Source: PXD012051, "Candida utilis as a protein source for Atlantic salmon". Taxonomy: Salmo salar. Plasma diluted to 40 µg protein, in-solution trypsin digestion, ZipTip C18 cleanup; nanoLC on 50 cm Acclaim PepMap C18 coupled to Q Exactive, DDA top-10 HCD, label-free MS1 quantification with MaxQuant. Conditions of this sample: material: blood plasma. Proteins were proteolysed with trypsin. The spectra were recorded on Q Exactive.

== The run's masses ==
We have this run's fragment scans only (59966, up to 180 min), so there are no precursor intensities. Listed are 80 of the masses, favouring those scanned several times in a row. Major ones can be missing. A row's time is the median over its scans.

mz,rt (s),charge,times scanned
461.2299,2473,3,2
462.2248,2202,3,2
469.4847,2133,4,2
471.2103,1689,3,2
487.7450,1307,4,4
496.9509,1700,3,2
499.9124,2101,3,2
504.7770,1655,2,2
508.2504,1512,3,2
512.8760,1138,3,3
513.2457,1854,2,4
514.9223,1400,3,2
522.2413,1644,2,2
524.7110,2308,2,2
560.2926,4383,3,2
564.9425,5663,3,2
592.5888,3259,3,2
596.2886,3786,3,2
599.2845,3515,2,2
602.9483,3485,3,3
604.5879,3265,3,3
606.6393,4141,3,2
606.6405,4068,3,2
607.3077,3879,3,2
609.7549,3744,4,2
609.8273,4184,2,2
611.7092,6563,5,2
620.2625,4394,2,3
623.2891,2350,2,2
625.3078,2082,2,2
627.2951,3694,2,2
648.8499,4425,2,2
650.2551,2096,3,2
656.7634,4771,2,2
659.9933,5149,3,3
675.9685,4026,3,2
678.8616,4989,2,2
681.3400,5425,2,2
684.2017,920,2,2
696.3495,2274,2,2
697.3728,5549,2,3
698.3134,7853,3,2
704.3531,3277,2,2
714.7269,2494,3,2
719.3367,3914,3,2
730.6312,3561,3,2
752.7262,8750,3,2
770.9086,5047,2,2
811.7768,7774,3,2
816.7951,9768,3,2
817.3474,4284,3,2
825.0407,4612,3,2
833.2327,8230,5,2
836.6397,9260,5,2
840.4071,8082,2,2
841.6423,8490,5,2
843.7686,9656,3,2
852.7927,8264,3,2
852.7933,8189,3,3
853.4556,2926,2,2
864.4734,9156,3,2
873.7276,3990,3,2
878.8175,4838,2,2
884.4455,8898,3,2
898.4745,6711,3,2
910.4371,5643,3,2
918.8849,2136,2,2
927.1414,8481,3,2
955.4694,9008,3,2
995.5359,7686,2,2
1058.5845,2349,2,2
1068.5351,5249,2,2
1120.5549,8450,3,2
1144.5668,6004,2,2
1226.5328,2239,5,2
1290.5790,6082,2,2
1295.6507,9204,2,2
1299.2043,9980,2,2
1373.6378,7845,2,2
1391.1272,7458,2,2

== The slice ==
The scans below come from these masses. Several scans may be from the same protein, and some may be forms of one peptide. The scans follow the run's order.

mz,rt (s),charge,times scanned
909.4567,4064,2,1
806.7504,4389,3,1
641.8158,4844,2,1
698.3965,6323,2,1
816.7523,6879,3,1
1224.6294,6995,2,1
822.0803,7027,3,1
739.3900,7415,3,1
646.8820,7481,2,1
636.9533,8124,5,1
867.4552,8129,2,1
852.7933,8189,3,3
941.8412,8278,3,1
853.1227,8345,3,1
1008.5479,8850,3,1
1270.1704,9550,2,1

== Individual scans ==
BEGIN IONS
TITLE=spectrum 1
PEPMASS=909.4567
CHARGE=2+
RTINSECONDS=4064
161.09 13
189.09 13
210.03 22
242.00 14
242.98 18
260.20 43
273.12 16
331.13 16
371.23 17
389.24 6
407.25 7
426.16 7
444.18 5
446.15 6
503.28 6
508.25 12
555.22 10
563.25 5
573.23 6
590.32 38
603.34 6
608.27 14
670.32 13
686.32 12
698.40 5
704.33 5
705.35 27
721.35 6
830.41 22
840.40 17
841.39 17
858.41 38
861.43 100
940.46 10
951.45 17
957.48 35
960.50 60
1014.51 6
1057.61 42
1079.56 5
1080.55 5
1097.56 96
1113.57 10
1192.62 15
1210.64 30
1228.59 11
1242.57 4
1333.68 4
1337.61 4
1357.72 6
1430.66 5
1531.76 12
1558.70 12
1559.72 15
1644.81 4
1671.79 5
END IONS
Leading candidate: TSTGNFLHVGVDSNELK - very strong, 99%
Protein: Complement C3 (LOC106595495, A0A1S3QRL5)
Assignments: [(161.09, "a2"), (189.09, "b2"), (260.20, "y2"), (273.12, "int(TGN)"), (331.13, "int(SNE)"), (371.23, "y3-H2O"), (389.24, "y3"), (444.18, "b5-NH3"), (446.15, "int(DSNE)"), (503.28, "y4"), (590.32, "y5"), (608.27, "b6"), (704.33, "b7-NH3"), (705.35, "y6"), (721.35, "b7"), (830.41, "a8"), (840.40, "b8-H2O"), (841.39, "b8-NH3"), (858.41, "b8"), (861.43, "y8"), (940.46, "b9-NH3"), (957.48, "b9"), (960.50, "y9"), (1014.51, "b10"), (1079.56, "y10-H2O"), (1097.56, "y10"), (1113.57, "b11"), (1192.62, "y11-H2O"), (1210.64, "y11"), (1228.59, "b12"), (1357.72, "y12"), (1558.70, "b15"), (1671.79, "b16")]

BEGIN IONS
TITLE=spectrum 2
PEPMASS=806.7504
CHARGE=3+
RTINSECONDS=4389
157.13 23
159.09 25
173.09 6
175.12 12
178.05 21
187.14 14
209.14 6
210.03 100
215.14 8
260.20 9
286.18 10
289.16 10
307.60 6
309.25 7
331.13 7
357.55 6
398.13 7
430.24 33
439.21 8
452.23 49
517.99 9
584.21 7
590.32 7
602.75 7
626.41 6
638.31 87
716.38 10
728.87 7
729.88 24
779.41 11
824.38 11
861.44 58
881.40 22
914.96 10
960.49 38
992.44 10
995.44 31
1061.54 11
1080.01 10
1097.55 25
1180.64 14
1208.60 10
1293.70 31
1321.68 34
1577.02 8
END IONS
Compared with scan 1, this peptide measures about 600.33 Da heavier. The peaks in common include scan 1's y2, y5, y8, y9 and y10. Shifted by that mass: scan 1's b6 to 1208.60 (b11 here), b7 to 1321.68 (b12 here).
Leading candidate: ALPYRTSTGNFLHVGVDSNELK - strong, 90%
Protein: Complement C3 (LOC106595495, A0A1S3QRL5)
Assignments: [(157.13, "a2"), (260.20, "y2"), (590.32, "y5"), (729.88, "b13++"), (779.41, "b14++"), (861.44, "y8"), (914.96, "b17++"), (960.49, "y9"), (1061.54, "b10"), (1080.01, "b20++"), (1097.55, "y10"), (1208.60, "b11"), (1293.70, "a12"), (1321.68, "b12")]

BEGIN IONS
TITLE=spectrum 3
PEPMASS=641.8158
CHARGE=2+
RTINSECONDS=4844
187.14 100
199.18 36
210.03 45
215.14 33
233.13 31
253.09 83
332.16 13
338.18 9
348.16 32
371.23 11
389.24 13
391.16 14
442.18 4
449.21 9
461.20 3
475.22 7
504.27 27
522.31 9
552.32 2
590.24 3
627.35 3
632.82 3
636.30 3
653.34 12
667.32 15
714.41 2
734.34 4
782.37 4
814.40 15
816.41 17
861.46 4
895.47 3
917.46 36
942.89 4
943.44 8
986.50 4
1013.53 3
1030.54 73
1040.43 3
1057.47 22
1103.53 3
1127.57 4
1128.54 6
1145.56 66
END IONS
Leading candidate: HDLTYMFLSR - very strong, 99%
Protein: Complement C3 (LOC106595495, A0A1S3QRL5)
Assignments: [(187.14, "int(LT-CO)"), (215.14, "int(LT)"), (253.09, "b2"), (338.18, "a3"), (348.16, "b3-H2O"), (442.18, "int(YMF)"), (449.21, "b4-H2O"), (522.31, "y4"), (632.82, "p-H2O++"), (653.34, "y5"), (816.41, "y6"), (917.46, "y7"), (1030.54, "y8"), (1128.54, "y9-NH3"), (1145.56, "y9")]

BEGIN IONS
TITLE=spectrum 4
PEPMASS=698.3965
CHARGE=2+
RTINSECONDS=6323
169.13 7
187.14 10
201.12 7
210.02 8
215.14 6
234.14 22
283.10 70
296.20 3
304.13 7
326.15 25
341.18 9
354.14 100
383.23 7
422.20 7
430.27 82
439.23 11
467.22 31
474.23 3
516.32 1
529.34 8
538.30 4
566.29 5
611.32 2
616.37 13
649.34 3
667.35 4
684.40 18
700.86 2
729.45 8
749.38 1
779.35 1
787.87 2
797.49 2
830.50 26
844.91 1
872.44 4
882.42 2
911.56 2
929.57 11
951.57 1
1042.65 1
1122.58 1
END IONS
Leading candidate: (-17.03)-QGNALVTLSVPVSK - very strong, 99%
Protein: Complement C3 (LOC106595495, A0A1S3QRL5)
Assignments: [(187.14, "int(TL-CO)"), (201.12, "int(VT)"), (215.14, "int(TL)"), (234.14, "y2"), (283.10, "b3"), (296.20, "int(VPV)"), (326.15, "a4"), (354.14, "b4"), (383.23, "int(SVPV)"), (430.27, "y4"), (439.23, "a5"), (467.22, "b5"), (529.34, "y5"), (538.30, "a6"), (566.29, "b6"), (616.37, "y6"), (649.34, "b7-H2O"), (729.45, "y7"), (830.50, "y8"), (911.56, "y9-H2O"), (929.57, "y9"), (1042.65, "y10")]

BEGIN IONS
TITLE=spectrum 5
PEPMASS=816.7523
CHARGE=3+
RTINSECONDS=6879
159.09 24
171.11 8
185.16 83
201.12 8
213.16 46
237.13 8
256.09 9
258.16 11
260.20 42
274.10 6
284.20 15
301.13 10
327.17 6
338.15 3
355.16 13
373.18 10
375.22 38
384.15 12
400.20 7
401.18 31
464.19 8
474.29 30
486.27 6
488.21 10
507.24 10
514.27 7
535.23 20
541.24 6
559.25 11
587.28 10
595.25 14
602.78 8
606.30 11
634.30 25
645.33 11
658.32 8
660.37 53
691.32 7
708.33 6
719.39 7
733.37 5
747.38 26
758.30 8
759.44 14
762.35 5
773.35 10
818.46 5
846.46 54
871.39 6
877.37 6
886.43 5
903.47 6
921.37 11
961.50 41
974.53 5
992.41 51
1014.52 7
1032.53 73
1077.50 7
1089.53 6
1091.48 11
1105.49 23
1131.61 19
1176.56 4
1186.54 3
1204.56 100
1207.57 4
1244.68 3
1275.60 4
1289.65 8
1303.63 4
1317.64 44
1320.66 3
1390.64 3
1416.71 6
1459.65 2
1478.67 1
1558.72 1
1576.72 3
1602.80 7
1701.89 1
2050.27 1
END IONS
Leading candidate: IVAYYHVGADDLVADSVWVDIK - very strong, 99%
Protein: Complement C3 (LOC106595495, A0A1S3QRL5)
Assignments: [(159.09, "immonium W"), (171.11, "int(VA)"), (185.16, "a2"), (213.16, "b2"), (237.13, "int(HV)"), (256.09, "int(ADS-H2O)"), (260.20, "y2"), (274.10, "int(ADS)"), (284.20, "b3"), (301.13, "int(YH)"), (375.22, "y3"), (400.20, "int(YHV)"), (401.18, "int(WVD)"), (464.19, "int(YYH)"), (474.29, "y4"), (488.21, "int(DSVW)"), (514.27, "int(WVDI)"), (535.23, "int(AYYH)"), (602.78, "b11++"), (660.37, "y5"), (719.39, "a6"), (747.38, "b6"), (759.44, "y6"), (903.47, "b8"), (961.50, "y8"), (1014.52, "y9-H2O"), (1032.53, "y9"), (1089.53, "b10"), (1131.61, "y10"), (1176.56, "a11"), (1186.54, "b11-H2O"), (1204.56, "b11"), (1244.68, "y11"), (1289.65, "a12"), (1317.64, "b12"), (1416.71, "b13")]

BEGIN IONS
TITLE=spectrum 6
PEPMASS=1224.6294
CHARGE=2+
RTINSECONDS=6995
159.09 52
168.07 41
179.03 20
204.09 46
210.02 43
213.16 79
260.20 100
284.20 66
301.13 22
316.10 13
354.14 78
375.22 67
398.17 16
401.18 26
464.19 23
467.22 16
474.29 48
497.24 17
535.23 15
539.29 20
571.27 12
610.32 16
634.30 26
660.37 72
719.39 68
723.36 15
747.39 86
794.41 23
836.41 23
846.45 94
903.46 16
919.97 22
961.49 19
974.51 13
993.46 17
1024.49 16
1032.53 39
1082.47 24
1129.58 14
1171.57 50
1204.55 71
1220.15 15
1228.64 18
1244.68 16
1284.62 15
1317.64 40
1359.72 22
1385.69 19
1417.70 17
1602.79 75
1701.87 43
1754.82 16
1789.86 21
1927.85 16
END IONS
Same neutral mass as scan 5, at another charge, but 2 min later. The peaks in common include scan 5's b12, y2, y3, y4, y5, y8, y9 and y11.
Leading candidate: IVAYYHVGADDLVADSVWVDIK - very strong, 99%
Protein: Complement C3 (LOC106595495, A0A1S3QRL5)
Assignments: [(159.09, "immonium W"), (213.16, "b2"), (260.20, "y2"), (284.20, "b3"), (301.13, "int(YH)"), (375.22, "y3"), (398.17, "int(AYY)"), (401.18, "int(WVD)"), (464.19, "int(YYH)"), (474.29, "y4"), (497.24, "int(VAYY)"), (535.23, "int(AYYH)"), (610.32, "b5"), (660.37, "y5"), (719.39, "a6"), (747.39, "b6"), (836.41, "b16-H2O++"), (846.45, "b7"), (903.46, "b8"), (919.97, "y17++"), (961.49, "y8"), (974.51, "b9"), (1032.53, "y9"), (1204.55, "b11"), (1244.68, "y11"), (1317.64, "b12"), (1359.72, "y12"), (1602.79, "b15"), (1701.87, "y16")]

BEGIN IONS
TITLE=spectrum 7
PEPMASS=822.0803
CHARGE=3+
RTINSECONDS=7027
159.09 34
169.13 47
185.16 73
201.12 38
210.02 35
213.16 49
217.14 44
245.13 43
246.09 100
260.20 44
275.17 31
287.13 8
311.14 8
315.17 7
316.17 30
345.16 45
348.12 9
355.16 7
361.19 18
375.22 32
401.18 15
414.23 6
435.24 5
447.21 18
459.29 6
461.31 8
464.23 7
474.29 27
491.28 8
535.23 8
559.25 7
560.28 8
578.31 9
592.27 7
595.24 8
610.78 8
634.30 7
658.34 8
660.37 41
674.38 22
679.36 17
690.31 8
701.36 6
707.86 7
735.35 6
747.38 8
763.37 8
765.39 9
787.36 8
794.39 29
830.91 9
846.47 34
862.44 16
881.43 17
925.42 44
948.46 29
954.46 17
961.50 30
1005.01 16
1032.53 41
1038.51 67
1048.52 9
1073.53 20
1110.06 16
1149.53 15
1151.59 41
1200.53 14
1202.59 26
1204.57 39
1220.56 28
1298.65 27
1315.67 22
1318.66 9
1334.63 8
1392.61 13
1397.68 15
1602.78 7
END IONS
Relative to scan 6, the neutral mass is about 15.97 Da heavier. The peaks in common include that scan's b2, y2, y3, y4, y5, y8 and y9. Shifted by that mass: scan 6's b6 to 763.37, b7 to 862.44.
Leading candidate: IVAYYH(+15.99)VGADDLVADSVWVDIK - moderate, 70%; or another sequence or form - very weak, 30%
Protein: Complement C3 (LOC106595495, A0A1S3QRL5), if the peptide is right
Assignments: [(159.09, "immonium W"), (185.16, "a2"), (213.16, "b2"), (260.20, "y2"), (375.22, "y3"), (401.18, "int(WVD)"), (474.29, "y4"), (610.78, "b11++"), (660.37, "y5"), (707.86, "b13-H2O++"), (763.37, "b6"), (846.47, "y7"), (862.44, "b7"), (961.50, "y8"), (1032.53, "y9"), (1220.56, "b11"), (1602.78, "y15")]

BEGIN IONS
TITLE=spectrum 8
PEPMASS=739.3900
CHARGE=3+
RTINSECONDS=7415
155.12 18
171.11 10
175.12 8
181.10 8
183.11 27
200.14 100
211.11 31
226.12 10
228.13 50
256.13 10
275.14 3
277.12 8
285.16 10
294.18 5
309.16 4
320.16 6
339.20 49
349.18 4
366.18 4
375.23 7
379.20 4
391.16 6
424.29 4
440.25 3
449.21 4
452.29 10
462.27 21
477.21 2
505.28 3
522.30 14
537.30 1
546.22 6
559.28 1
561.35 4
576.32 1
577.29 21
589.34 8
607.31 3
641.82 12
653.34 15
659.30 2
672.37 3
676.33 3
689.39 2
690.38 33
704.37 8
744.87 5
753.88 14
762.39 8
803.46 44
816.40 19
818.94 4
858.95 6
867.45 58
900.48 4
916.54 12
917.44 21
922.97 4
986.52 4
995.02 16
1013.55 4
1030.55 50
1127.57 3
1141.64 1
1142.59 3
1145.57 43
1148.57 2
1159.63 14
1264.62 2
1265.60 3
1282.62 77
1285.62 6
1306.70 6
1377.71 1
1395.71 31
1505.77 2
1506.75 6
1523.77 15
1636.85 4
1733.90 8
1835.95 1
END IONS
Compared with scan 3, the neutral mass is about 933.53 Da heavier. Shared peaks include that scan's y4, y5, y6 and y9.
Leading candidate: NLGPTPIQIHDLTYMFLSR - very strong, 99%
Protein: Complement C3 (LOC106595495, A0A1S3QRL5)
Assignments: [(171.11, "int(LG)"), (175.12, "y1"), (200.14, "a2"), (211.11, "b2-NH3"), (228.13, "b2"), (256.13, "int(GPT)"), (285.16, "b3"), (339.20, "int(PIQ)"), (366.18, "int(IHD)"), (375.23, "y3"), (440.25, "int(TPIQ)"), (452.29, "int(PIQI)"), (505.28, "y4-NH3"), (522.30, "y4"), (537.30, "int(PTPIQ)"), (589.34, "int(PIQIH)"), (641.82, "y10++"), (653.34, "y5"), (704.37, "int(PIQIHD)"), (753.88, "y12-NH3++"), (762.39, "y12++"), (816.40, "y6"), (818.94, "y13++"), (858.95, "y14-NH3++"), (867.45, "y14++"), (995.02, "y17++"), (1145.57, "y9"), (1264.62, "y10-H2O"), (1265.60, "y10-NH3"), (1282.62, "y10"), (1377.71, "y11-H2O"), (1395.71, "y11"), (1523.77, "y12"), (1636.85, "y13"), (1733.90, "y14")]

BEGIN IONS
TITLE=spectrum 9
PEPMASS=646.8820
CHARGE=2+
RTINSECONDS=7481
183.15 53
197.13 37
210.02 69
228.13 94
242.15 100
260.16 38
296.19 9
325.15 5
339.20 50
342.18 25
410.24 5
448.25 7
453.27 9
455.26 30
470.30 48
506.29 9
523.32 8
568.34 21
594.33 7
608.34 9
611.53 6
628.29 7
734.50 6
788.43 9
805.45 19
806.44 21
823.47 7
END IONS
Leading candidate: INLNLGPTPIQI - strong, 90%
Protein: Complement C3 (LOC106595495, A0A1S3QRL5)
Assignments: [(228.13, "b2"), (242.15, "y2-H2O"), (260.16, "y2"), (339.20, "int(PIQ)"), (342.18, "int(NLN)"), (453.27, "y4-NH3"), (455.26, "b4"), (470.30, "y4"), (568.34, "b5"), (608.34, "b6-NH3"), (805.45, "b8-H2O"), (806.44, "b8-NH3"), (823.47, "b8")]

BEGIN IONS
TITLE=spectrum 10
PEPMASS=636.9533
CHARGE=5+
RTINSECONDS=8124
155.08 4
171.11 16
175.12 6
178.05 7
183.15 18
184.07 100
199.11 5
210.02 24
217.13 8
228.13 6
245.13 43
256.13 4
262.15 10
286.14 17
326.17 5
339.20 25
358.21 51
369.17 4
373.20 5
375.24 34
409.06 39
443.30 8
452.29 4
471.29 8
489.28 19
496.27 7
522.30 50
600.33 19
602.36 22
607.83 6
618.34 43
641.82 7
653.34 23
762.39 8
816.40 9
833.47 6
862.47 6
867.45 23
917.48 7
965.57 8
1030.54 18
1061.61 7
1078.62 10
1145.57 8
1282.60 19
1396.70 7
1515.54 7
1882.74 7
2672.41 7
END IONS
Leading candidate: IGDPIKINLNLGPTPIQIHDLTYMFLSR as its M+1 isotope - very strong, 98%
Protein: Complement C3 (LOC106595495, A0A1S3QRL5)
Assignments: [(155.08, "int(GP)"), (171.11, "b2"), (175.12, "y1"), (199.11, "int(PT)"), (228.13, "int(IN)"), (245.13, "y2-NH3"), (256.13, "int(GPT)"), (262.15, "y2"), (286.14, "b3"), (326.17, "int(DPI)"), (339.20, "int(PIQ)"), (358.21, "y3-NH3"), (375.24, "y3"), (452.29, "int(PIQI)"), (496.27, "b5"), (522.30, "y4"), (641.82, "y10++"), (653.34, "y5"), (762.39, "y12++"), (816.40, "y6"), (867.45, "y14++"), (1030.54, "y8"), (1061.61, "b10-NH3"), (1078.62, "b10"), (1145.57, "y9"), (1282.60, "y10")]

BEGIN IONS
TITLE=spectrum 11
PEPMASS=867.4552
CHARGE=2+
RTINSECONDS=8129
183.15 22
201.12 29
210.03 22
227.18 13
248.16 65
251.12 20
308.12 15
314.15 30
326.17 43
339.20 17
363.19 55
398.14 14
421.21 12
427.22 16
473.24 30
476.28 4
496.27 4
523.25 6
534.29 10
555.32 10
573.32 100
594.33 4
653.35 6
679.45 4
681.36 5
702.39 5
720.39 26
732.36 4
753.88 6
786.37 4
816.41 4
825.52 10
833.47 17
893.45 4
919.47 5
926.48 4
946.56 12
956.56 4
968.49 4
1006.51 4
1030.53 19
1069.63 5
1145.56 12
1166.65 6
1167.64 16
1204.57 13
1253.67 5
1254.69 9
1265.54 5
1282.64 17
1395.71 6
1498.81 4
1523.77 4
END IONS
Compared with scan 3, this peptide measures about 451.28 Da heavier. Shared peaks include scan 3's y5, y6, y8 and y9.
Leading candidate: PIQIHDLTYMFLSR - strong, 90%
Protein: Complement C3 (LOC106595495, A0A1S3QRL5)
Assignments: [(183.15, "a2"), (339.20, "b3"), (653.35, "y5"), (753.88, "y12-NH3++"), (816.41, "y6"), (1030.53, "y8"), (1145.56, "y9"), (1282.64, "y10"), (1395.71, "y11"), (1523.77, "y12")]

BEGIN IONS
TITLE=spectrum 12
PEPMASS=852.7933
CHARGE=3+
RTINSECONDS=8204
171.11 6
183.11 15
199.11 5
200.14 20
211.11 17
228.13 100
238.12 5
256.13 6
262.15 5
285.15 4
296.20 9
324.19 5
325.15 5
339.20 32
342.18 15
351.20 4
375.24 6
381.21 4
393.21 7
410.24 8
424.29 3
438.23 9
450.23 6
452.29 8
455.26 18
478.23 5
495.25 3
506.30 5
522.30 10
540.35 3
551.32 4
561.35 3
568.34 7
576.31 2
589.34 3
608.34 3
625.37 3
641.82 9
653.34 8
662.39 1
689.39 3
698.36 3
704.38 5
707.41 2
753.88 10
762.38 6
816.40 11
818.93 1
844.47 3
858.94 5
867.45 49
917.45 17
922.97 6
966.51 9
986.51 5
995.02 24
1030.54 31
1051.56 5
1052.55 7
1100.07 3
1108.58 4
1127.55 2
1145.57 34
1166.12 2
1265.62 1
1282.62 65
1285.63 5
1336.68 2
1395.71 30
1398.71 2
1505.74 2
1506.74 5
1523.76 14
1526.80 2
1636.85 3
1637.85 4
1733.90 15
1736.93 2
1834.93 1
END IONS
Compared with scan 8, this peptide measures about 340.21 Da heavier. Recurring here: scan 8's y11, y12, y12++, y13, y13++, y14, y14++ and y17++. Moved by the same mass: that scan's b2 to 568.34 (b5 here), b3 to 625.37 (b6 here).
Leading candidate: INLNLGPTPIQIHDLTYMFLSR - very strong, 99%
Protein: Complement C3 (LOC106595495, A0A1S3QRL5)
Assignments: [(171.11, "int(LG)"), (199.11, "int(PT)"), (200.14, "a2"), (211.11, "b2-NH3"), (228.13, "b2"), (238.12, "int(GPT-H2O)"), (256.13, "int(GPT)"), (262.15, "y2"), (285.15, "int(NLG)"), (324.19, "b3-NH3"), (339.20, "int(PIQ)"), (342.18, "int(NLN)"), (375.24, "y3"), (438.23, "b4-NH3"), (452.29, "int(PIQI)"), (455.26, "b4"), (522.30, "y4"), (540.35, "a5"), (551.32, "b5-NH3"), (568.34, "b5"), (589.34, "int(PIQIH)"), (608.34, "b6-NH3"), (625.37, "b6"), (641.82, "y10++"), (653.34, "y5"), (698.36, "y11++"), (753.88, "y12-NH3++"), (762.38, "y12++"), (816.40, "y6"), (818.93, "y13++"), (858.94, "y14-NH3++"), (867.45, "y14++"), (917.45, "y7"), (966.51, "y16++"), (986.51, "y17-NH3++"), (995.02, "y17++"), (1030.54, "y8"), (1051.56, "y18++"), (1100.07, "y19-NH3++"), (1108.58, "y19++"), (1127.55, "y9-H2O"), (1145.57, "y9"), (1282.62, "y10"), (1395.71, "y11"), (1505.74, "y12-H2O"), (1506.74, "y12-NH3"), (1523.76, "y12"), (1636.85, "y13"), (1637.85, "y13 M+1"), (1733.90, "y14"), (1834.93, "y15")]

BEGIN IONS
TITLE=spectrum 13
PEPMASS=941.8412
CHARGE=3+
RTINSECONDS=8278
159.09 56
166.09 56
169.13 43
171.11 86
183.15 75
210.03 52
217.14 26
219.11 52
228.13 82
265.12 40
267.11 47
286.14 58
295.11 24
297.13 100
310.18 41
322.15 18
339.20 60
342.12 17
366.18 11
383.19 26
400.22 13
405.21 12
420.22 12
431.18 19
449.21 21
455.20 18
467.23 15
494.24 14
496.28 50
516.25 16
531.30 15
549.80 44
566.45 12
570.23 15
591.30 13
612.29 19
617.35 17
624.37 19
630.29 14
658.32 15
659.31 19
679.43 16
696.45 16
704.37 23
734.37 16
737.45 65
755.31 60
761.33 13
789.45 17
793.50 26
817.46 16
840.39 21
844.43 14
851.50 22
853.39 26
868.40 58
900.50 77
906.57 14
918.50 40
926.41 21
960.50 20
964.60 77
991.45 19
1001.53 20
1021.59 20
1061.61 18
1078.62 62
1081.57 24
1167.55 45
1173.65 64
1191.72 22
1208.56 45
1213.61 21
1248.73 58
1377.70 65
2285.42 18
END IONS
Leading candidate: IGDPIKINLNLGPTPIQIHDLTYMF - very strong, 99%
Protein: Complement C3 (LOC106595495, A0A1S3QRL5)
Assignments: [(166.09, "y1"), (171.11, "b2"), (286.14, "b3"), (297.13, "y2"), (339.20, "int(PIQ)"), (366.18, "int(IHD)"), (383.19, "b4"), (467.23, "int(HDLT)"), (496.28, "b5"), (531.30, "b10-NH3++"), (624.37, "b6"), (737.45, "b7"), (851.50, "b8"), (926.41, "y7"), (1061.61, "b10-NH3"), (1078.62, "b10"), (1167.55, "y9"), (1173.65, "b22-H2O++"), (1191.72, "b11"), (1248.73, "b12"), (1377.70, "y11")]

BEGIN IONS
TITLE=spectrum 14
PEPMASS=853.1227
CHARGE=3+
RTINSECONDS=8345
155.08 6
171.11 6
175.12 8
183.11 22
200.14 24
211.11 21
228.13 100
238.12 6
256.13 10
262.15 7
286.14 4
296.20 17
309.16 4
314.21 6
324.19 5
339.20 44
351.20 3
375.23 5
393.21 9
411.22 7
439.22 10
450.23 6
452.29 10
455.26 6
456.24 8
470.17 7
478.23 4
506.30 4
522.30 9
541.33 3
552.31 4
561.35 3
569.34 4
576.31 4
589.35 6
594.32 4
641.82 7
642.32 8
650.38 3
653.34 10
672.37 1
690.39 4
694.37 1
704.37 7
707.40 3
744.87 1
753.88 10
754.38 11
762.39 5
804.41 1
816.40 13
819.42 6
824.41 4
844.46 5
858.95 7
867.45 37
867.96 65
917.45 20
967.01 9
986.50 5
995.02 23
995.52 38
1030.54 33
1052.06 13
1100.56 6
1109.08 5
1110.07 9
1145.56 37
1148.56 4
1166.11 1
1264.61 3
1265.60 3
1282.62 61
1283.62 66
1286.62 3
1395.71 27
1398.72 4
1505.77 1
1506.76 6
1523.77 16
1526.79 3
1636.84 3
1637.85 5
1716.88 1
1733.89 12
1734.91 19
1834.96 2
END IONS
Compared with scan 12, the neutral mass is about 0.99 Da heavier. The peaks in common include that scan's y11, y12, y12++, y13, y14, y14++, y15 and y17++. Shifted by that mass, divided by the ion's charge: that scan's b4 to 456.24, b5 to 569.34, y19++ to 1109.08.
Leading candidate: INLN(+0.98)LGPTPIQIHDLTYMFLSR - strong, 90%
Protein: Complement C3 (LOC106595495, A0A1S3QRL5)
Assignments: [(155.08, "int(GP)"), (171.11, "int(LG)"), (175.12, "y1"), (200.14, "a2"), (211.11, "b2-NH3"), (228.13, "b2"), (238.12, "int(GPT-H2O)"), (256.13, "int(GPT)"), (262.15, "y2"), (286.14, "int(N(+0.98)LG)"), (324.19, "b3-NH3"), (339.20, "int(PIQ)"), (375.23, "y3"), (439.22, "b4-NH3"), (452.29, "int(PIQI)"), (456.24, "b4"), (522.30, "y4"), (541.33, "a5"), (552.31, "b5-NH3"), (569.34, "b5"), (589.35, "int(PIQIH)"), (641.82, "y10++"), (642.32, "y10++ M+1"), (650.38, "int(PTPIQI)"), (653.34, "y5"), (704.37, "int(PIQIHD)"), (753.88, "y12-NH3++"), (754.38, "y12-NH3++ M+1"), (762.39, "y12++"), (816.40, "y6"), (858.95, "y14-NH3++"), (867.45, "y14++"), (867.96, "y14++ M+1"), (917.45, "y7"), (986.50, "y17-NH3++"), (995.02, "y17++"), (995.52, "y17++ M+1"), (1030.54, "y8"), (1100.56, "y19-NH3++"), (1109.08, "y19++"), (1145.56, "y9"), (1264.61, "y10-H2O"), (1265.60, "y10-NH3"), (1282.62, "y10"), (1283.62, "y10 M+1"), (1395.71, "y11"), (1505.77, "y12-H2O"), (1523.77, "y12"), (1636.84, "y13"), (1637.85, "y13 M+1"), (1716.88, "y14-NH3"), (1733.89, "y14"), (1834.96, "y15")]

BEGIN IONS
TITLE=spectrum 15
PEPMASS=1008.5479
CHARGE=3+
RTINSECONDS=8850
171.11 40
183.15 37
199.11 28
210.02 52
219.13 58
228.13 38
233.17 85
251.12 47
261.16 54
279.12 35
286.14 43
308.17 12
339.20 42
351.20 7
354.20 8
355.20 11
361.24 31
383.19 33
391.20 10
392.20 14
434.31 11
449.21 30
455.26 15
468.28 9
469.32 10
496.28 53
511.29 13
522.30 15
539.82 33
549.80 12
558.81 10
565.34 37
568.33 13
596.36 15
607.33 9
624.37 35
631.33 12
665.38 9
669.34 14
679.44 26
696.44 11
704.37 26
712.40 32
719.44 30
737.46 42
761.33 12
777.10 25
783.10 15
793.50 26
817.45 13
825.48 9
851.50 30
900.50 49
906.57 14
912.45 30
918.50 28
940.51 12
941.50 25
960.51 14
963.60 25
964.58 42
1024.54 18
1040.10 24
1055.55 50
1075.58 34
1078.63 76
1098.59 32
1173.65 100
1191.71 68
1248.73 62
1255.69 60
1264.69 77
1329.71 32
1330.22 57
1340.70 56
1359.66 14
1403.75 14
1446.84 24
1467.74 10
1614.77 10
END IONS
Against scan 13, this peptide measures about 200.12 Da heavier. The peaks in common include scan 13's b4, b5, b6, b7, b8, b10, b11 and b12.
Leading candidate: IGDPIKINLNLGPTPIQIHDLTYMFLS - very strong, 99%
Protein: Complement C3 (LOC106595495, A0A1S3QRL5)
Assignments: [(171.11, "b2"), (199.11, "int(PT)"), (219.13, "y2"), (228.13, "int(IN)"), (233.17, "int(FL-CO)"), (251.12, "int(MF-CO)"), (261.16, "int(FL)"), (279.12, "int(MF)"), (286.14, "b3"), (339.20, "int(PIQ)"), (355.20, "a4"), (383.19, "b4"), (392.20, "int(MFL)"), (455.26, "int(INLN)"), (468.28, "a5"), (469.32, "int(IKIN)"), (496.28, "b5"), (539.82, "b10++"), (596.36, "b11++"), (624.37, "b6"), (704.37, "int(PIQIHD)"), (719.44, "b7-H2O"), (737.46, "b7"), (851.50, "b8"), (964.58, "b9"), (1075.58, "b20++"), (1078.63, "b10"), (1173.65, "b22-H2O++"), (1191.71, "b11"), (1248.73, "b12"), (1255.69, "b23-NH3++"), (1264.69, "y22++"), (1329.71, "b24++"), (1446.84, "b14")]

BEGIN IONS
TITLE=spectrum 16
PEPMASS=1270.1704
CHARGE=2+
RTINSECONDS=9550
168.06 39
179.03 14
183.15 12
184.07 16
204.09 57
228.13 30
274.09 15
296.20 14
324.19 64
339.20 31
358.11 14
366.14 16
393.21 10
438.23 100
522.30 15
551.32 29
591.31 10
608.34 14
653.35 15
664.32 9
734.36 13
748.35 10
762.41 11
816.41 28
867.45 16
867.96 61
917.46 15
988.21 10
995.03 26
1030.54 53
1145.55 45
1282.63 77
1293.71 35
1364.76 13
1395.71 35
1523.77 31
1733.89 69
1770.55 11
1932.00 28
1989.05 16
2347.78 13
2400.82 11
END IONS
Leading candidate: INLN(-17.03)LGPTPIQIHDLTYMFLSR - very weak, 35%; or IN(-17.03)LNLGPTPIQIHDLTYMFLSR - very weak, 20%; or another sequence or form - weak, 45%
Protein: Complement C3 (LOC106595495, A0A1S3QRL5), if the peptide is right
Assignments, assuming the first: [(228.13, "b2"), (324.19, "b3-NH3"), (339.20, "int(PIQ)"), (438.23, "b4"), (522.30, "y4"), (551.32, "b5"), (591.31, "b6-NH3"), (608.34, "b6"), (653.35, "y5"), (816.41, "y6"), (867.45, "y14++"), (917.46, "y7"), (995.03, "y17++"), (1030.54, "y8"), (1145.55, "y9"), (1282.63, "y10"), (1395.71, "y11"), (1523.77, "y12"), (1733.89, "y14"), (1932.00, "y16"), (1989.05, "y17")]

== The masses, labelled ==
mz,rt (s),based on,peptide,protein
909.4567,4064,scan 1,TSTGNFLHVGVDSNELK,Complement C3 (A0A1S3QRL5)
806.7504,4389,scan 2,ALPYRTSTGNFLHVGVDSNELK,Complement C3 (A0A1S3QRL5)
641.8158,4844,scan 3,HDLTYMFLSR,Complement C3 (A0A1S3QRL5)
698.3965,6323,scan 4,(-17.03)-QGNALVTLSVPVSK,Complement C3 (A0A1S3QRL5)
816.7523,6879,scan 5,IVAYYHVGADDLVADSVWVDIK,Complement C3 (A0A1S3QRL5)
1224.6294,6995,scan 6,IVAYYHVGADDLVADSVWVDIK,Complement C3 (A0A1S3QRL5)
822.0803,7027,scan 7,IVAYYH(+15.99)VGADDLVADSVWVDIK (uncertain),"Complement C3 (A0A1S3QRL5), if the peptide is right"
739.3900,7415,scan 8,NLGPTPIQIHDLTYMFLSR,Complement C3 (A0A1S3QRL5)
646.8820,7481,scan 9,INLNLGPTPIQI,Complement C3 (A0A1S3QRL5)
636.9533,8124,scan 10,IGDPIKINLNLGPTPIQIHDLTYMFLSR as its M+1 isotope,Complement C3 (A0A1S3QRL5)
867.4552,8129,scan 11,PIQIHDLTYMFLSR,Complement C3 (A0A1S3QRL5)
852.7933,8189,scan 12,INLNLGPTPIQIHDLTYMFLSR,Complement C3 (A0A1S3QRL5)
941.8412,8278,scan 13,IGDPIKINLNLGPTPIQIHDLTYMF,Complement C3 (A0A1S3QRL5)
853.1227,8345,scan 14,INLN(+0.98)LGPTPIQIHDLTYMFLSR,Complement C3 (A0A1S3QRL5)
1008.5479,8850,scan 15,IGDPIKINLNLGPTPIQIHDLTYMFLS,Complement C3 (A0A1S3QRL5)
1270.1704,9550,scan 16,INLN(-17.03)LGPTPIQIHDLTYMFLSR (only a guess),"Complement C3 (A0A1S3QRL5), if the peptide is right"

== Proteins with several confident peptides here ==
- Scans 1, 2, 3, 4, 5, 6, 8, 9, 10, 11, 12, 13, 14 and 15: 12 peptides of Complement C3 (LOC106595495, A0A1S3QRL5). These scans cover residues 455-504, 516-529 and 537-558 of its 1664 residues. Scans 7 and 16 may belong here too.